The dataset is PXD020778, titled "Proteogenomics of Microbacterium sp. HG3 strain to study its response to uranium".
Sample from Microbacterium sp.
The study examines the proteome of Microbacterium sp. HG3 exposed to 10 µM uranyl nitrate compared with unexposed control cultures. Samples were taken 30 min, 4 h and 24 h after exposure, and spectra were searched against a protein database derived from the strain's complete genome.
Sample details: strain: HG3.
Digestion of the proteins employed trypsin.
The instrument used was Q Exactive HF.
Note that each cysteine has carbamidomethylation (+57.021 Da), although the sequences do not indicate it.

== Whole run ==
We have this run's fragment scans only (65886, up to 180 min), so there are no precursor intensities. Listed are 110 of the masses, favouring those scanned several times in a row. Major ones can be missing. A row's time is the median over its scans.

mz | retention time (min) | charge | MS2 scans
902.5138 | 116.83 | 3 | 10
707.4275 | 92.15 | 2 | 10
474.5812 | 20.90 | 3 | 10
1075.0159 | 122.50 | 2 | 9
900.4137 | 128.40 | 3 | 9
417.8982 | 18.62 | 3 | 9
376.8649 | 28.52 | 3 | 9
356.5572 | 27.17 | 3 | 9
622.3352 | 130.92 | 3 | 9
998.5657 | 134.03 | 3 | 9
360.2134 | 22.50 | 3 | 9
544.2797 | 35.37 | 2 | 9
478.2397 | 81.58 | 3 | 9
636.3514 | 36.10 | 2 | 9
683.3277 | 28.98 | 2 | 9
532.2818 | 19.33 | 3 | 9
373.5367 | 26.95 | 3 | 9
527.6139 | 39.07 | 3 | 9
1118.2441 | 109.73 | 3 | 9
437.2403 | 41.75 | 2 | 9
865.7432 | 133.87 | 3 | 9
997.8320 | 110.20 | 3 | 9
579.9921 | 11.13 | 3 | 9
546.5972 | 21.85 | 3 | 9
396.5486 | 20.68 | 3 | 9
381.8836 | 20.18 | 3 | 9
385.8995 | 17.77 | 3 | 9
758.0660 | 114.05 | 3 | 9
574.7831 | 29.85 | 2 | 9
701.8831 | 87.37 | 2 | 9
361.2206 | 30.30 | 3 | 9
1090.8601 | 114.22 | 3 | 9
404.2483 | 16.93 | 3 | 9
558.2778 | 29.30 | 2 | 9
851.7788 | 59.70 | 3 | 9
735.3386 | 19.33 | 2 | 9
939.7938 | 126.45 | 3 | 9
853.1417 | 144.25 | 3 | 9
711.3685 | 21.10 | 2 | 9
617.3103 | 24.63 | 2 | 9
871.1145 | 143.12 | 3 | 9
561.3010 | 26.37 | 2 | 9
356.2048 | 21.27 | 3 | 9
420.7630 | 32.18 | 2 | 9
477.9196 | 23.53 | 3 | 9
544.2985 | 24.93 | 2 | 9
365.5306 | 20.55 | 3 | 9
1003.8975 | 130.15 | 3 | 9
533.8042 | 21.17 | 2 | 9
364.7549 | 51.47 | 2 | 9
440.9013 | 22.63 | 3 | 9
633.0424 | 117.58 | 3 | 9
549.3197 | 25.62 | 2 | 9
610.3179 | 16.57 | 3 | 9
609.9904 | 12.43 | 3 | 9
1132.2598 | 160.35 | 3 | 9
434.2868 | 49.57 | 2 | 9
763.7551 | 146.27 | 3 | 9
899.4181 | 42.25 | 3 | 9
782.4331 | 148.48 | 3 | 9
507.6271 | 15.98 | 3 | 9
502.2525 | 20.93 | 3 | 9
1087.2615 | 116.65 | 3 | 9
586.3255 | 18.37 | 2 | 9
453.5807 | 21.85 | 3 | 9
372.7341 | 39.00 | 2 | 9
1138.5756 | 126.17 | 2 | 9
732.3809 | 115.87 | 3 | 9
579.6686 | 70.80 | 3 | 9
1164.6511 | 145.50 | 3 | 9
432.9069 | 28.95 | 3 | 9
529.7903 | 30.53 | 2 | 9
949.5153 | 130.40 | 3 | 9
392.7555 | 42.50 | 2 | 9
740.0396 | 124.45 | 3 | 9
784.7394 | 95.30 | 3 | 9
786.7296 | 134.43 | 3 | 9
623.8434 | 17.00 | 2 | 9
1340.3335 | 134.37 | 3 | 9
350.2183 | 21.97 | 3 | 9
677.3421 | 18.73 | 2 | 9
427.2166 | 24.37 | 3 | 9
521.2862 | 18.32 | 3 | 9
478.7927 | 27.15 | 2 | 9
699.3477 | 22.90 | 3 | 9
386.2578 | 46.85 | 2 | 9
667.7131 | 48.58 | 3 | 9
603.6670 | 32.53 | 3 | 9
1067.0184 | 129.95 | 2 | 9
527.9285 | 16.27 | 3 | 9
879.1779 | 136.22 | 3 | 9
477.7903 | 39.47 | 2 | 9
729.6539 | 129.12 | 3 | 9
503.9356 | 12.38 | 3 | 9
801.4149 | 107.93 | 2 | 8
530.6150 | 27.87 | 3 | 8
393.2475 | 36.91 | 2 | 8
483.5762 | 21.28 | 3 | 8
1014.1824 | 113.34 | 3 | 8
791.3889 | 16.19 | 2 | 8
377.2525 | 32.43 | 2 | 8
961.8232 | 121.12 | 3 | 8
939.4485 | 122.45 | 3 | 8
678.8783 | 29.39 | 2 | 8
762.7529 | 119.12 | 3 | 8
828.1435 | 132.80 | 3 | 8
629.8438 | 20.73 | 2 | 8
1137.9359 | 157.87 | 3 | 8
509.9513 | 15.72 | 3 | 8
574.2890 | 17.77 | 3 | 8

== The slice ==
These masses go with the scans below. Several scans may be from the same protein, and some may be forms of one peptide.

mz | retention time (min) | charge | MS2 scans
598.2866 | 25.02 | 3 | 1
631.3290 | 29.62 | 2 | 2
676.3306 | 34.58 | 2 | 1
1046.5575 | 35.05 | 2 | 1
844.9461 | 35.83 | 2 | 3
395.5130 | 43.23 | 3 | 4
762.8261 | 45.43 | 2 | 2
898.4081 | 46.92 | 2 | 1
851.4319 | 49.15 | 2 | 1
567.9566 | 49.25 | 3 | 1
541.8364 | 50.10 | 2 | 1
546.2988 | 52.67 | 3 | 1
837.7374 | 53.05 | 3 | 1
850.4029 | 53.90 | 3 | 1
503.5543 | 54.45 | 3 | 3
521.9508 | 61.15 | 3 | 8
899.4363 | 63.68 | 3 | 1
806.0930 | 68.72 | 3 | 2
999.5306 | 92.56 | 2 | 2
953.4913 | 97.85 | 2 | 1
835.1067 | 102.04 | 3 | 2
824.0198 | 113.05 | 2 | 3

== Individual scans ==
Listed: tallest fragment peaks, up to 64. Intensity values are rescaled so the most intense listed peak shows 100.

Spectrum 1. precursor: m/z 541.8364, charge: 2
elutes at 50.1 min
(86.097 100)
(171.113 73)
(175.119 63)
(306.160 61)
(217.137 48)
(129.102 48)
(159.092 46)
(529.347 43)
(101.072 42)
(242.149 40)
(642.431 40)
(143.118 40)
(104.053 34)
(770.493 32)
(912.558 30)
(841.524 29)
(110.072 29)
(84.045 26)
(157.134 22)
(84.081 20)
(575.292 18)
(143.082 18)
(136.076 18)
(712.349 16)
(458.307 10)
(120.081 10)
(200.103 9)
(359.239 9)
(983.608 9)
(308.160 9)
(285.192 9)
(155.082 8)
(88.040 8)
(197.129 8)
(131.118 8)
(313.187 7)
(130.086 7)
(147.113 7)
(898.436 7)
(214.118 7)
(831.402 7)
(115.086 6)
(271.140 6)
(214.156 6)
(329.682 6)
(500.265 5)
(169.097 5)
Proposed peptide: VAAAQLAVLAR - 0.99
Matched peaks: {"y1": 175.119, "y3": 359.239, "y4": 458.307, "y5": 529.347, "y6": 642.431, "y7": 770.493, "y8": 841.524, "y9": 912.558, "y10": 983.608, "b2": 171.113, "b3": 242.149, "b4": 313.187, "a2": 143.118, "a3": 214.156, "a4": 285.192, "internal-AA-CO": 115.086, "internal-AA": 143.082, "internal-AQ": 200.103, "internal-AAA": 214.118, "internal-AAQ": 271.140, "imm Q-NH3": 84.045, "imm L/I": 86.097, "imm Q": 101.072}

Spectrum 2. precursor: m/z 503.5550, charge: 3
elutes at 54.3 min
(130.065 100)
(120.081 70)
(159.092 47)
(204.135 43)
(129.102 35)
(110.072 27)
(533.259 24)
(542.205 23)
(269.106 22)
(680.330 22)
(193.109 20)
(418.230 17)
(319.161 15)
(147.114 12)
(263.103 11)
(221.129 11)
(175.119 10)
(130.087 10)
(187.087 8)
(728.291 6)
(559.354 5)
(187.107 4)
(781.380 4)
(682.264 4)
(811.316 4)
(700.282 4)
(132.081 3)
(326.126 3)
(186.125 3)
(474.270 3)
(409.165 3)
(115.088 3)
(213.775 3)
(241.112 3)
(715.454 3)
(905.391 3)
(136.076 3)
Proposed peptide: HMGTDWTFDVDGK - 0.99
Protein: Chaperone protein DnaK (dnaK_2, A0A4Y4B644, Microbacterium maritypicum)
Matched peaks: {"y1": 147.114, "y2": 204.135, "y3": 319.161, "y4": 418.230, "y5": 533.259, "y6": 680.330, "y7": 781.380, "b2": 269.106, "b3": 326.126, "b5": 542.205, "b6": 728.291, "y1-H2O": 129.102, "y1-NH3": 130.087, "y2-H2O": 186.125, "y2-NH3": 187.107, "b4-H2O": 409.165, "b7-H2O": 811.316, "a2": 241.112, "internal-FD": 263.103, "imm H": 110.072, "imm F": 120.081, "imm W": 159.092}

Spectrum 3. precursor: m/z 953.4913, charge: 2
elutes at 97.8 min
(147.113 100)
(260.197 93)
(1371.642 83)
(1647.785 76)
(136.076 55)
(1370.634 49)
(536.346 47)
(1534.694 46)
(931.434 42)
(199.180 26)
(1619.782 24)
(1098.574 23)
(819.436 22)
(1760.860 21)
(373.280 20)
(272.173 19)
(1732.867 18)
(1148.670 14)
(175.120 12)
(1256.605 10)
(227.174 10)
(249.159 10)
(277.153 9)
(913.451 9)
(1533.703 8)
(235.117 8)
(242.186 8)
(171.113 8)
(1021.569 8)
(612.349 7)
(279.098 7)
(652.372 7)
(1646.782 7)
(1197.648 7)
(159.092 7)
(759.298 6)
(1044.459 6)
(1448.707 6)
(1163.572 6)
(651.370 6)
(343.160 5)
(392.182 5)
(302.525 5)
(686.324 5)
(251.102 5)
Proposed peptide: LGGDDWDQRLVDYLIK - 0.99
Protein: Chaperone protein DnaK (dnaK_2, A0A4Y4B644, Microbacterium maritypicum)
Matched peaks: {"y1": 147.113, "y2": 260.197, "y3": 373.280, "y4": 536.346, "y5": 651.370, "b2": 171.113, "b4": 343.160, "b7": 759.298, "b12": 1370.634, "b13": 1533.703, "b14": 1646.782, "y2-H2O": 242.186, "internal-LI-CO": 199.180, "internal-LI": 227.174, "internal-YL-CO": 249.159, "internal-DY-CO": 251.102, "internal-YL": 277.153, "internal-DY": 279.098, "internal-DYL": 392.182, "imm Y": 136.076, "imm W": 159.092}

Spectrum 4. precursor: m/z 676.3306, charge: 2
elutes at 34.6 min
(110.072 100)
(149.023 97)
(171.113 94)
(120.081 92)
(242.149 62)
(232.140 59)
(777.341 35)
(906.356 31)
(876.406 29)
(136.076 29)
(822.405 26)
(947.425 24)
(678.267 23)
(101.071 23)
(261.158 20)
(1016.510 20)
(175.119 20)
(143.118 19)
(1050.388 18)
Proposed peptide: VAAYAVVTDDDGR - 0.99
Protein: NUDIX hydrolase (PWF71_00105, A0AAJ5VBD5, Microbacterium maritypicum)
Matched peaks: {"y1": 175.119, "y2": 232.140, "y6": 678.267, "y7": 777.341, "y8": 876.406, "b2": 171.113, "b3": 242.149, "a2": 143.118, "imm Y": 136.076}

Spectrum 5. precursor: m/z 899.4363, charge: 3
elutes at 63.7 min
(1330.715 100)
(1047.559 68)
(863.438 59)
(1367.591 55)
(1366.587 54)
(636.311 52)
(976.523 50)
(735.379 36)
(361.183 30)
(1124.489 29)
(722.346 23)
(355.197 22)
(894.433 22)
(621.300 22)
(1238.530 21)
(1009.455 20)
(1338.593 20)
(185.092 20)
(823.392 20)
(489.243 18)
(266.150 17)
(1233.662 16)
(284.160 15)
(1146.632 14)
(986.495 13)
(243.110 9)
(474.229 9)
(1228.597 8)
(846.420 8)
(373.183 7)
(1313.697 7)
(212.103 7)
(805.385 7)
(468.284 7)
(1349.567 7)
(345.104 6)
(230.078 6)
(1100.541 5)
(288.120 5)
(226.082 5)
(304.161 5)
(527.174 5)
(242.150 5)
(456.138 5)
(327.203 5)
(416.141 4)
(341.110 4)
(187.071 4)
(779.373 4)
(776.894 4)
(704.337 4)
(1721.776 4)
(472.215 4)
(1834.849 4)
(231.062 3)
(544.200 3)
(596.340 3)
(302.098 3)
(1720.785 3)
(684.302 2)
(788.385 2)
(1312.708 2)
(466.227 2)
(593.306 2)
Proposed peptide: RSETFTTADDNQPSVAIQVFQGER - 0.99
Protein: Chaperone protein DnaK (dnaK_2, A0A4Y4B644, Microbacterium maritypicum)
Matched peaks: {"y2": 304.161, "y3": 361.183, "y4": 489.243, "y5": 636.311, "y6": 735.379, "y7": 863.438, "y8": 976.523, "y9": 1047.559, "y10": 1146.632, "y11": 1233.662, "y12": 1330.715, "b3": 373.183, "b4": 474.229, "b5": 621.300, "b6": 722.346, "b7": 823.392, "b8": 894.433, "b9": 1009.455, "b10": 1124.489, "b11": 1238.530, "b12": 1366.587, "b16": 1720.785, "y4-NH3": 472.215, "y12-H2O": 1312.708, "y12-NH3": 1313.697, "b6-H2O": 704.337, "b7-H2O": 805.385, "b12-NH3": 1349.567, "a5": 593.306, "a12": 1338.593, "internal-PS": 185.092, "internal-AD": 187.071, "internal-DN": 230.078, "internal-DD": 231.062, "internal-IQ": 242.150, "internal-NQ": 243.110, "internal-PSV-H2O": 266.150, "internal-PSV": 284.160, "internal-TAD": 288.120, "internal-ADD": 302.098, "internal-DDN": 345.104, "internal-PSVA": 355.197, "internal-ADDN": 416.141, "internal-PSVAI": 468.284, "internal-PSVAIQ": 596.340, "b12 M+1": 1367.591, "b16 M+1": 1721.776}

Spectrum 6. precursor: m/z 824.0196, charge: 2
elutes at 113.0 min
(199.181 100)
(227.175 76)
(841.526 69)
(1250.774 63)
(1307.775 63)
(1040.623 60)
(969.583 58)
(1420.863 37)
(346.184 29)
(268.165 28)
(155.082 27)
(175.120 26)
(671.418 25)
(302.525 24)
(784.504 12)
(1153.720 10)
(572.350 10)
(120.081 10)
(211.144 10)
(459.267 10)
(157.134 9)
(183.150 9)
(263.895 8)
Proposed peptide: IILGPLAQGLVLLGNR - 0.99
Matched peaks: {"y1": 175.120, "y3": 346.184, "y4": 459.267, "y5": 572.350, "y6": 671.418, "y7": 784.504, "y8": 841.526, "y9": 969.583, "y10": 1040.623, "y12": 1250.774, "y13": 1307.775, "y14": 1420.863, "b2": 227.175, "a2": 199.181, "internal-GP": 155.082, "internal-PL-CO": 183.150, "internal-PL": 211.144, "internal-LGP": 268.165}

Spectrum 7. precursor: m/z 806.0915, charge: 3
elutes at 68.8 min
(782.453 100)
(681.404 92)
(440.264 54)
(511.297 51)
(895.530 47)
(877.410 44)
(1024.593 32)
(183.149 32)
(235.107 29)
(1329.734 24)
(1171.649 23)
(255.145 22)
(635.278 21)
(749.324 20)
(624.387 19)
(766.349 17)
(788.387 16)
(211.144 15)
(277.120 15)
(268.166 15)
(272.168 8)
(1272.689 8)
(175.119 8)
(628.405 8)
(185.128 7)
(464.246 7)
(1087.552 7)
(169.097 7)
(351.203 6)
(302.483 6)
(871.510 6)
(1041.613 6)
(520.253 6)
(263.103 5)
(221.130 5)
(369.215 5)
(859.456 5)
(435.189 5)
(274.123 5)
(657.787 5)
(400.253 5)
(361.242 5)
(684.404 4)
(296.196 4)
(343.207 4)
Proposed peptide: DFTRDNKPLGTFELTGIAPAPR - 0.99
Protein: Chaperone protein DnaK (dnaK_2, A0A4Y4B644, Microbacterium maritypicum)
Matched peaks: {"y1": 175.119, "y2": 272.168, "y3": 343.207, "y4": 440.264, "y5": 511.297, "y6": 624.387, "y7": 681.404, "y8": 782.453, "y9": 895.530, "y10": 1024.593, "y11": 1171.649, "y12": 1272.689, "y13": 1329.734, "b2": 263.103, "b4": 520.253, "b5": 635.278, "b6": 749.324, "b7": 877.410, "b9": 1087.552, "y2-NH3": 255.145, "a2": 235.107, "internal-AP": 169.097, "internal-PL-CO": 183.149, "internal-IA": 185.128, "internal-PL": 211.144, "internal-PLG": 268.166, "internal-FE": 277.120, "internal-PLGT": 369.215, "internal-GTFE": 435.189}

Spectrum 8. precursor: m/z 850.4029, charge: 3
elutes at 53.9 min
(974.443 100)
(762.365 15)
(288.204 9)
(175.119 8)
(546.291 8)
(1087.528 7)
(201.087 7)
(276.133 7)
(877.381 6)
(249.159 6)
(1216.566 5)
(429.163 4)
Proposed peptide: EAFQLHQLNHDEIPDTDEELR - 0.90
Matched peaks: {"y1": 175.119, "y2": 288.204, "y4": 546.291, "y6": 762.365, "y7": 877.381, "y8": 974.443, "y9": 1087.528, "y10": 1216.566, "b2": 201.087, "internal-FQ": 276.133, "internal-PDTD": 429.163}

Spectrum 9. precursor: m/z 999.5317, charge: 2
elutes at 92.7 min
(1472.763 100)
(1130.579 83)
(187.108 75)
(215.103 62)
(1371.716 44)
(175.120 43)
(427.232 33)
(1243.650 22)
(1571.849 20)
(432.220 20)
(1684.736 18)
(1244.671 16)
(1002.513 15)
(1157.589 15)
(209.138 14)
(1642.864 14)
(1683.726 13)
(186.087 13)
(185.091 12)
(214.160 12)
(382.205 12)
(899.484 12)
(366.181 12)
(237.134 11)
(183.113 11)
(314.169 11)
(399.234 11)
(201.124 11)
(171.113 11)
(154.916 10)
Proposed peptide: GAGVAAVTGALGALTLQDAEGR - 0.90
Matched peaks: {"y1": 175.120, "y4": 432.220, "y9": 1002.513, "y11": 1130.579, "y12": 1243.650, "y14": 1371.716, "y15": 1472.763, "y16": 1571.849, "y17": 1642.864, "b3": 186.087, "b6": 427.232, "a6": 399.234, "internal-VA": 171.113, "internal-VT-H2O": 183.113, "internal-VT": 201.124}

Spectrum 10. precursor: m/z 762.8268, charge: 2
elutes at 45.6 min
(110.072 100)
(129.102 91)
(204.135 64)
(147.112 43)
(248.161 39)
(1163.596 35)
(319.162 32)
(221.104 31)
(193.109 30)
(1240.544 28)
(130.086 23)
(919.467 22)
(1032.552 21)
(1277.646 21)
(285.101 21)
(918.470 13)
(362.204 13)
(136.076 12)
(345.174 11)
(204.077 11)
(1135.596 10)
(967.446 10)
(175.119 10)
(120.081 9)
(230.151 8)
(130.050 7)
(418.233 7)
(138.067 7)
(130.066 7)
Relative to scan 2, the neutral mass is about 16.00 Da heavier. The peaks in common include scan 2's y1, y2, y3 and y4. Shifted by that mass: that scan's b2 to 285.101.
Proposed peptide: HM(+15.99)GTDWTFDVDGK - 0.99
Protein: Chaperone protein DnaK (dnaK_2, A0A4Y4B644, Microbacterium maritypicum)
Matched peaks: {"y1": 147.112, "y2": 204.135, "y3": 319.162, "y4": 418.233, "y8": 967.446, "y11": 1240.544, "b2": 285.101, "y1-H2O": 129.102, "y1-NH3": 130.086, "b2-CH4SO": 221.104, "imm H": 110.072, "imm F": 120.081}

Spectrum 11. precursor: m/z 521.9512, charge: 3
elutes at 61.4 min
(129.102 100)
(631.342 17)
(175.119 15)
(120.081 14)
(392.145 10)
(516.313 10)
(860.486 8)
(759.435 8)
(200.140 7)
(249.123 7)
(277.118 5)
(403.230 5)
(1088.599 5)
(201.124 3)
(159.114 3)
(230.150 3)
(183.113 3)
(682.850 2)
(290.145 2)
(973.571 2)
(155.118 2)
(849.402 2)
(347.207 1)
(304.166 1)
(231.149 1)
Proposed peptide: AKFEDLTKDLLDR - 0.99
Protein: Chaperone protein DnaK (dnaK_2, A0A4Y4B644, Microbacterium maritypicum)
Matched peaks: {"y1": 175.119, "y2": 290.145, "y3": 403.230, "y4": 516.313, "y5": 631.342, "y6": 759.435, "y7": 860.486, "y8": 973.571, "y9": 1088.599, "y11(2+)": 682.850, "b2": 200.140, "b3": 347.207, "b2-NH3": 183.113, "internal-TK": 230.150, "internal-FE-CO": 249.123, "internal-FE": 277.118, "internal-FED": 392.145, "imm F": 120.081}

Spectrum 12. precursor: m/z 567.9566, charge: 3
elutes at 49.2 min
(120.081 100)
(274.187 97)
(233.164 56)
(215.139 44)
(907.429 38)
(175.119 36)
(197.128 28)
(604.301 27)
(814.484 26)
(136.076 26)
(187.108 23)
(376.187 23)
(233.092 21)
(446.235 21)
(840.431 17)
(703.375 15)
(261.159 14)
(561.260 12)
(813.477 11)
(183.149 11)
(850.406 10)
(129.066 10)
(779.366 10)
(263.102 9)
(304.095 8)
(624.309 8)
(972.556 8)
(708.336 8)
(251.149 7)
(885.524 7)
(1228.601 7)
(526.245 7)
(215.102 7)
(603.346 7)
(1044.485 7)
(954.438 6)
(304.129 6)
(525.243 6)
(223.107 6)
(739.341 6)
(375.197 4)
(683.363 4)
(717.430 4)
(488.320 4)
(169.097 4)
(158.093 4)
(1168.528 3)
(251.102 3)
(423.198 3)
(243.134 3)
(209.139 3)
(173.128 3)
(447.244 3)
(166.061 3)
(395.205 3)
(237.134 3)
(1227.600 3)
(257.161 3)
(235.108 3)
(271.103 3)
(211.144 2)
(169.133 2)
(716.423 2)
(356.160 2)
Proposed peptide: LFDVSGGSVHVGGTDVR - 0.98
Matched peaks: {"y1": 175.119, "y2": 274.187, "y6": 604.301, "y7": 703.375, "y8": 840.431, "y13": 1227.600, "b2": 261.159, "b3": 376.187, "y1-NH3": 158.093, "y2-NH3": 257.161, "a2": 233.164, "internal-VS-H2O": 169.097, "internal-VS": 187.108, "internal-VH-CO": 209.139, "internal-DV": 215.102, "internal-FD-CO": 235.108, "internal-VH": 237.134, "internal-FD": 263.102, "imm F": 120.081}
Likely co-fragmented peptide: EIMGDIHGAAFDAAER, charge 3, m/z 568.27; its peaks: b2 243.134, y3 375.197, y4 446.235, y5 561.260, y7 779.366, y8 850.406, y9 907.429, y10 1044.485

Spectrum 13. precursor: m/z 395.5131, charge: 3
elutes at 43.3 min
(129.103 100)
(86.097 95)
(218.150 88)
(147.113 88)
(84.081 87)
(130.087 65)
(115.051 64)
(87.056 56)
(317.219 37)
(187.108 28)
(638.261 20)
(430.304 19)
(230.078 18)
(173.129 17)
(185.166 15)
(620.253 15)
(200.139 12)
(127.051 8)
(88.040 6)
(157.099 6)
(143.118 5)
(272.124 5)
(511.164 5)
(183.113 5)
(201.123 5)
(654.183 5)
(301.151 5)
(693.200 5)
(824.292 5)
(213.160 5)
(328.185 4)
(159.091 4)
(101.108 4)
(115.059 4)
Proposed peptide: no confident match

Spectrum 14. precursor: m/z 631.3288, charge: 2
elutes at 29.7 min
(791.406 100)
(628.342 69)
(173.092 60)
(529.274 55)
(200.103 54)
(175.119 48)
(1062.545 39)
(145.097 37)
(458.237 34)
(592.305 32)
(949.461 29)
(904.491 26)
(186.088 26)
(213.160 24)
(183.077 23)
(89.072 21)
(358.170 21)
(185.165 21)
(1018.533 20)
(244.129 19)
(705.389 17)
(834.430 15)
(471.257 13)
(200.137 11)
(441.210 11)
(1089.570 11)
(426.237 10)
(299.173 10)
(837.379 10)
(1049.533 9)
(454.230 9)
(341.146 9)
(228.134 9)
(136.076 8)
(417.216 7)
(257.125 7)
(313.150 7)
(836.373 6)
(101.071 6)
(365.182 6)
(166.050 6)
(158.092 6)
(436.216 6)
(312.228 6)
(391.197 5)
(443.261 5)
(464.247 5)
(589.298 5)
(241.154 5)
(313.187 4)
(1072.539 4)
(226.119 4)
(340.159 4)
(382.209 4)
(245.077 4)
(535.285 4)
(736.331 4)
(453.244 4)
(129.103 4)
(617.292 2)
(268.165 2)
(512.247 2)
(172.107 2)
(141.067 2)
Proposed peptide: TAANLYVAPADR - 0.99
Matched peaks: {"y1": 175.119, "y4": 458.237, "y5": 529.274, "y6": 628.342, "y7": 791.406, "y8": 904.491, "y9": 1018.533, "y10": 1089.570, "b2": 173.092, "b3": 244.129, "b4": 358.170, "b5": 471.257, "y1-NH3": 158.092, "y4-NH3": 441.210, "y5-NH3": 512.247, "y10-NH3": 1072.539, "b3-H2O": 226.119, "b4-H2O": 340.159, "b4-NH3": 341.146, "b5-H2O": 453.244, "b5-NH3": 454.230, "b6-NH3": 617.292, "a2": 145.097, "a5": 443.261, "internal-AN": 186.088, "internal-NL": 228.134, "internal-AAN": 257.125, "internal-VAP": 268.165, "internal-ANL": 299.173, "imm Y": 136.076}
Likely co-fragmented peptide: VIVITTGEGESR, charge 2, m/z 630.84; its peaks: b2 213.160, b3 312.228, y3 391.197, y8 836.373, y9 949.461

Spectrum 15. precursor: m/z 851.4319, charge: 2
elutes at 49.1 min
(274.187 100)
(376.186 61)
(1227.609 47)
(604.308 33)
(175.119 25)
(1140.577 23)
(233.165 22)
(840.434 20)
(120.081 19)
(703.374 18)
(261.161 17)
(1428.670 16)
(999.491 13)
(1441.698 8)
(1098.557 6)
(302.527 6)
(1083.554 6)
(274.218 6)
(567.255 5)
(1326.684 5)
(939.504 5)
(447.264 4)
Same neutral mass as scan 12, at another charge and at about the same time. Recurring here: scan 12's b2, b3, y1, y2, y6, y7, y8 and y13.
Proposed peptide: LFDVSGGSVHVGGTDVR - 0.99
Matched peaks: {"y1": 175.119, "y2": 274.187, "y6": 604.308, "y7": 703.374, "y8": 840.434, "y9": 939.504, "y11": 1083.554, "y12": 1140.577, "y13": 1227.609, "y14": 1326.684, "y15": 1441.698, "b2": 261.161, "b3": 376.186, "b10": 999.491, "b11": 1098.557, "b15": 1428.670, "a2": 233.165, "imm F": 120.081}

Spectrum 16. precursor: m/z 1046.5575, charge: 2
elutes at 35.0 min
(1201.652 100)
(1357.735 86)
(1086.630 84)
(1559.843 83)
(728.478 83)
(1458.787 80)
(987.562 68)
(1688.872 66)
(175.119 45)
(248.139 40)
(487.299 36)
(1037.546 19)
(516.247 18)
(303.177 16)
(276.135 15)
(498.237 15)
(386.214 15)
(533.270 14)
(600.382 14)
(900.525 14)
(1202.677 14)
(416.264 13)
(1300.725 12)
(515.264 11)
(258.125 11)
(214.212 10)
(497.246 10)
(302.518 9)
Proposed peptide: QFKETTGVDVSGDKIALQR - 0.99
Protein: Chaperone protein DnaK (dnaK_2, A0A4Y4B644, Microbacterium maritypicum)
Matched peaks: {"y1": 175.119, "y2": 303.177, "y3": 416.264, "y4": 487.299, "y5": 600.382, "y6": 728.478, "y8": 900.525, "y9": 987.562, "y10": 1086.630, "y11": 1201.652, "y12": 1300.725, "y13": 1357.735, "y14": 1458.787, "y15": 1559.843, "y16": 1688.872, "b2": 276.135, "b4": 533.270, "b2-H2O": 258.125, "b3-H2O": 386.214, "b4-H2O": 515.264, "b4-NH3": 516.247, "a2": 248.139, "p-H2O(2+)": 1037.546}

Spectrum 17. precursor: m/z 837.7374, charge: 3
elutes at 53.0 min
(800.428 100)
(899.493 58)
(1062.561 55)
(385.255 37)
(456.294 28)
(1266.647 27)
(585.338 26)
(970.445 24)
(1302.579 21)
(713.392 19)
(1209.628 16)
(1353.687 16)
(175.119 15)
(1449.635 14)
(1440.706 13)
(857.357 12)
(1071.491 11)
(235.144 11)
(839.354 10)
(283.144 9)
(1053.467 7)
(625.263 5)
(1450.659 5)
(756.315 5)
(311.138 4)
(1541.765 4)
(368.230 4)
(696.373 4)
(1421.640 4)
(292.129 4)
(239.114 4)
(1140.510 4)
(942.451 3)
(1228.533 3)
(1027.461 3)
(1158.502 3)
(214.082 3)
Proposed peptide: THRDDMTLTSSGFYVSQEAPIR - 0.99
Protein: 3,4-dihydroxyphenylacetate 2,3-dioxygenase (hpaD, A0ACD4B909, Microbacterium maritypicum)
Matched peaks: {"y1": 175.119, "y3": 385.255, "y4": 456.294, "y5": 585.338, "y6": 713.392, "y7": 800.428, "y8": 899.493, "y9": 1062.561, "y10": 1209.628, "y11": 1266.647, "y12": 1353.687, "y13": 1440.706, "y14": 1541.765, "b2": 239.114, "b5": 625.263, "b6": 756.315, "b7": 857.357, "b8": 970.445, "b9": 1071.491, "b10": 1158.502, "b12": 1302.579, "b13": 1449.635, "y3-NH3": 368.230, "y6-NH3": 696.373, "b7-H2O": 839.354, "b9-H2O": 1053.467, "b10-H2O": 1140.510, "b11-NH3": 1228.533, "a8": 942.451, "a13": 1421.640, "internal-FY-CO": 283.144, "internal-SGF": 292.129, "internal-FY": 311.138}

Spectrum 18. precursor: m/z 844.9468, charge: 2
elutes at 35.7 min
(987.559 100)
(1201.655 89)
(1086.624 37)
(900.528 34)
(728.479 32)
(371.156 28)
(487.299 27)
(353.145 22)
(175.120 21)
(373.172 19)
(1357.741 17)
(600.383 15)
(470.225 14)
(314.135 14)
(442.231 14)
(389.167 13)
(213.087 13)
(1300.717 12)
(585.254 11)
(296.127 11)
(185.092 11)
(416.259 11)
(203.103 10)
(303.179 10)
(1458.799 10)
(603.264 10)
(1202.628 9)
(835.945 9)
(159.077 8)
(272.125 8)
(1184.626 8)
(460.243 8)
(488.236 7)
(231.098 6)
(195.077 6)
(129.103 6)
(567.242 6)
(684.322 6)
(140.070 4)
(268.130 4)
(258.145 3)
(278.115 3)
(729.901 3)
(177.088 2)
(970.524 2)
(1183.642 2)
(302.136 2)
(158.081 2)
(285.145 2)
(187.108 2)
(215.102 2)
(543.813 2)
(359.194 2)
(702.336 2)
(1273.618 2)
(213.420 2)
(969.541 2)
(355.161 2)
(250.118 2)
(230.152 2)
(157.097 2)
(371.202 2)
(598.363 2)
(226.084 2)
Compared with scan 16, the neutral mass is about 403.22 Da lighter. Recurring here: scan 16's y6, y8, y9, y10, y11, y12, y13 and y14.
Proposed peptide: ETTGVDVSGDKIALQR - 0.99
Protein: Chaperone protein DnaK (dnaK_2, A0A4Y4B644, Microbacterium maritypicum)
Matched peaks: {"y1": 175.120, "y2": 303.179, "y3": 416.259, "y4": 487.299, "y5": 600.383, "y6": 728.479, "y8": 900.528, "y9": 987.559, "y10": 1086.624, "y10(2+)": 543.813, "y11": 1201.655, "y12": 1300.717, "y13": 1357.741, "y14": 1458.799, "y14(2+)": 729.901, "b2": 231.098, "b4": 389.167, "b5": 488.236, "b6": 603.264, "b7": 702.336, "b13": 1273.618, "y9-H2O": 969.541, "y9-NH3": 970.524, "y11-H2O": 1183.642, "y11-NH3": 1184.626, "b2-H2O": 213.087, "b3-H2O": 314.135, "b4-H2O": 371.156, "b5-H2O": 470.225, "b6-H2O": 585.254, "b7-H2O": 684.322, "a2": 203.103, "a5": 460.243, "p-H2O(2+)": 835.945, "internal-GV-CO": 129.103, "internal-GV": 157.097, "internal-TG": 159.077, "internal-VS": 187.108, "internal-VD": 215.102, "internal-TGV": 258.145, "internal-GVD": 272.125, "internal-DVS": 302.136, "internal-TTGV": 359.194, "internal-TGVD": 373.172}

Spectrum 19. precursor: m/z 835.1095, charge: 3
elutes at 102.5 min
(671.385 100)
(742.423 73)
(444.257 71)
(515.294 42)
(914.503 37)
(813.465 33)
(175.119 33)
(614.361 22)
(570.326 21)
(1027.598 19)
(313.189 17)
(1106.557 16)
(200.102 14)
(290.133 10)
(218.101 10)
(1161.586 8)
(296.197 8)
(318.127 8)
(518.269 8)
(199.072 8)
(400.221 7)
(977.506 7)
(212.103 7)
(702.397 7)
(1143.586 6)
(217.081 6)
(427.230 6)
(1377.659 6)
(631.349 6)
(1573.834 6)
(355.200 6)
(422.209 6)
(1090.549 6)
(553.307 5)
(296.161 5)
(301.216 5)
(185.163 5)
Proposed peptide: QALSGIFGSSAAASEVLTAAGVAPTAR - 0.99
Matched peaks: {"y1": 175.119, "y4": 444.257, "y5": 515.294, "y6": 614.361, "y7": 671.385, "y8": 742.423, "y9": 813.465, "y10": 914.503, "y11": 1027.598, "b2": 200.102, "b3": 313.189, "b4": 400.221, "b6": 570.326, "b12": 1090.549, "b13": 1161.586, "b15": 1377.659, "y4-NH3": 427.230, "b3-NH3": 296.161, "b6-NH3": 553.307, "b13-H2O": 1143.586, "internal-SE-H2O": 199.072, "internal-SE": 217.081}

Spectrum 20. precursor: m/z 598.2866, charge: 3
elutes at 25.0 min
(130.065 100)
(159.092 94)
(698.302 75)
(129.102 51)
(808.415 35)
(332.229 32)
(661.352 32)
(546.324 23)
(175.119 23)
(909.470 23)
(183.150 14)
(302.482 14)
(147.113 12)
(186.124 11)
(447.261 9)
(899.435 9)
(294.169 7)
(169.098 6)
Proposed peptide: RHMGTDWTFDVDGKK - 0.99
Protein: Chaperone protein DnaK (dnaK_2, A0A4Y4B644, Microbacterium maritypicum)
Matched peaks: {"y1": 147.113, "y3": 332.229, "y4": 447.261, "y5": 546.324, "y6": 661.352, "y7": 808.415, "y8": 909.470, "b2": 294.169, "b6": 698.302, "y1-H2O": 129.102, "internal-GK": 186.124, "imm W": 159.092}

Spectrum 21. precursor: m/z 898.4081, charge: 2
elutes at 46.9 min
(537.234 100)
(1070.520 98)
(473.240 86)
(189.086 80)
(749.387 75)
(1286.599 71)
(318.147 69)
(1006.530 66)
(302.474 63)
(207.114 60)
Proposed peptide: STFSSSEGTYVLGEGM(+15.99)K - 0.90
Matched peaks: {"y5": 537.234, "y7": 749.387, "y10": 1070.520, "y12": 1286.599, "b2": 189.086, "b3-H2O": 318.147}

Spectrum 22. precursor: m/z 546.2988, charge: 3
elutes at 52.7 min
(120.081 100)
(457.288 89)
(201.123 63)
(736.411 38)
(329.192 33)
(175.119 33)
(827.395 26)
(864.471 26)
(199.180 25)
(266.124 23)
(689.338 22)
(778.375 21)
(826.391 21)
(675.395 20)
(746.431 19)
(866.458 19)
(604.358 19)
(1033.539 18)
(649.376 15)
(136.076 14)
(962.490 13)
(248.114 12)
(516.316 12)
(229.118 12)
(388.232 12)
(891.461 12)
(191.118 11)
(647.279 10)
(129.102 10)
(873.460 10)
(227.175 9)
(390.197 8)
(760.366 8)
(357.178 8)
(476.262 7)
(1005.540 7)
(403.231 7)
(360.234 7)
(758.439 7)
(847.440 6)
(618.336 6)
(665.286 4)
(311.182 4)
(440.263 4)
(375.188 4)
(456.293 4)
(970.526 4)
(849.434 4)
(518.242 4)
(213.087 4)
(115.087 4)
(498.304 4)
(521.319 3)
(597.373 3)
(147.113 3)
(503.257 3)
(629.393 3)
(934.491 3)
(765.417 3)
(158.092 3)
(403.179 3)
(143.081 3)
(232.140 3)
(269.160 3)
Proposed peptide: ESYRELLAAFPGRK - 0.99
Matched peaks: {"y1": 147.113, "y3": 360.234, "y4": 457.288, "y5": 604.358, "y6": 675.395, "y7": 746.431, "b5": 665.286, "b6": 778.375, "b7": 891.461, "b8": 962.490, "b9": 1033.539, "y1-H2O": 129.102, "y4-NH3": 440.263, "b4-H2O": 518.242, "b5-H2O": 647.279, "b6-H2O": 760.366, "a9": 1005.540, "internal-AA-CO": 115.087, "internal-AA": 143.081, "internal-LL-CO": 199.180, "internal-LL": 227.175, "internal-PGR": 311.182, "imm F": 120.081, "imm Y": 136.076}

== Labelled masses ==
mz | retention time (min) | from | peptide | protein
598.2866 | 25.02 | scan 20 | RHMGTDWTFDVDGKK | Chaperone protein DnaK (A0A4Y4B644)
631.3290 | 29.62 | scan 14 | TAANLYVAPADR | -
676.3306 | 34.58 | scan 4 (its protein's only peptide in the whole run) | VAAYAVVTDDDGR | NUDIX hydrolase (A0AAJ5VBD5) (rests on one peptide)
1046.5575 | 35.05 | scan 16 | QFKETTGVDVSGDKIALQR | Chaperone protein DnaK (A0A4Y4B644)
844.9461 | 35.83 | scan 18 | ETTGVDVSGDKIALQR | Chaperone protein DnaK (A0A4Y4B644)
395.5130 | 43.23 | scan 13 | unknown | -
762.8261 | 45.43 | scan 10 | HM(+15.99)GTDWTFDVDGK | Chaperone protein DnaK (A0A4Y4B644)
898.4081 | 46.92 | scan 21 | STFSSSEGTYVLGEGM(+15.99)K | -
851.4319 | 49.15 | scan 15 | LFDVSGGSVHVGGTDVR | -
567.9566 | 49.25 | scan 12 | LFDVSGGSVHVGGTDVR | -
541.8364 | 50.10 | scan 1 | VAAAQLAVLAR | -
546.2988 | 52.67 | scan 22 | ESYRELLAAFPGRK | -
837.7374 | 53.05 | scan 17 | THRDDMTLTSSGFYVSQEAPIR | hpaD
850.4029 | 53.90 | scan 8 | EAFQLHQLNHDEIPDTDEELR | -
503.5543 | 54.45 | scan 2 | HMGTDWTFDVDGK | Chaperone protein DnaK (A0A4Y4B644)
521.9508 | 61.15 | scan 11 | AKFEDLTKDLLDR | Chaperone protein DnaK (A0A4Y4B644)
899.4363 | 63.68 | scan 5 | RSETFTTADDNQPSVAIQVFQGER | Chaperone protein DnaK (A0A4Y4B644)
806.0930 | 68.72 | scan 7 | DFTRDNKPLGTFELTGIAPAPR | Chaperone protein DnaK (A0A4Y4B644)
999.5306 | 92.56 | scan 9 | GAGVAAVTGALGALTLQDAEGR | -
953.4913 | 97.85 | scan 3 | LGGDDWDQRLVDYLIK | Chaperone protein DnaK (A0A4Y4B644)
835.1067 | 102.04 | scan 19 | QALSGIFGSSAAASEVLTAAGVAPTAR | -
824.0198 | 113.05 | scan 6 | IILGPLAQGLVLLGNR | -

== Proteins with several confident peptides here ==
- Scans 2, 3, 5, 7, 10, 11, 16, 18 and 20: 8 peptides of Chaperone protein DnaK (dnaK_2, A0A4Y4B644, Microbacterium maritypicum). These scans cover residues 71-85, 203-237, 279-291 and 398-443 of its 621 residues.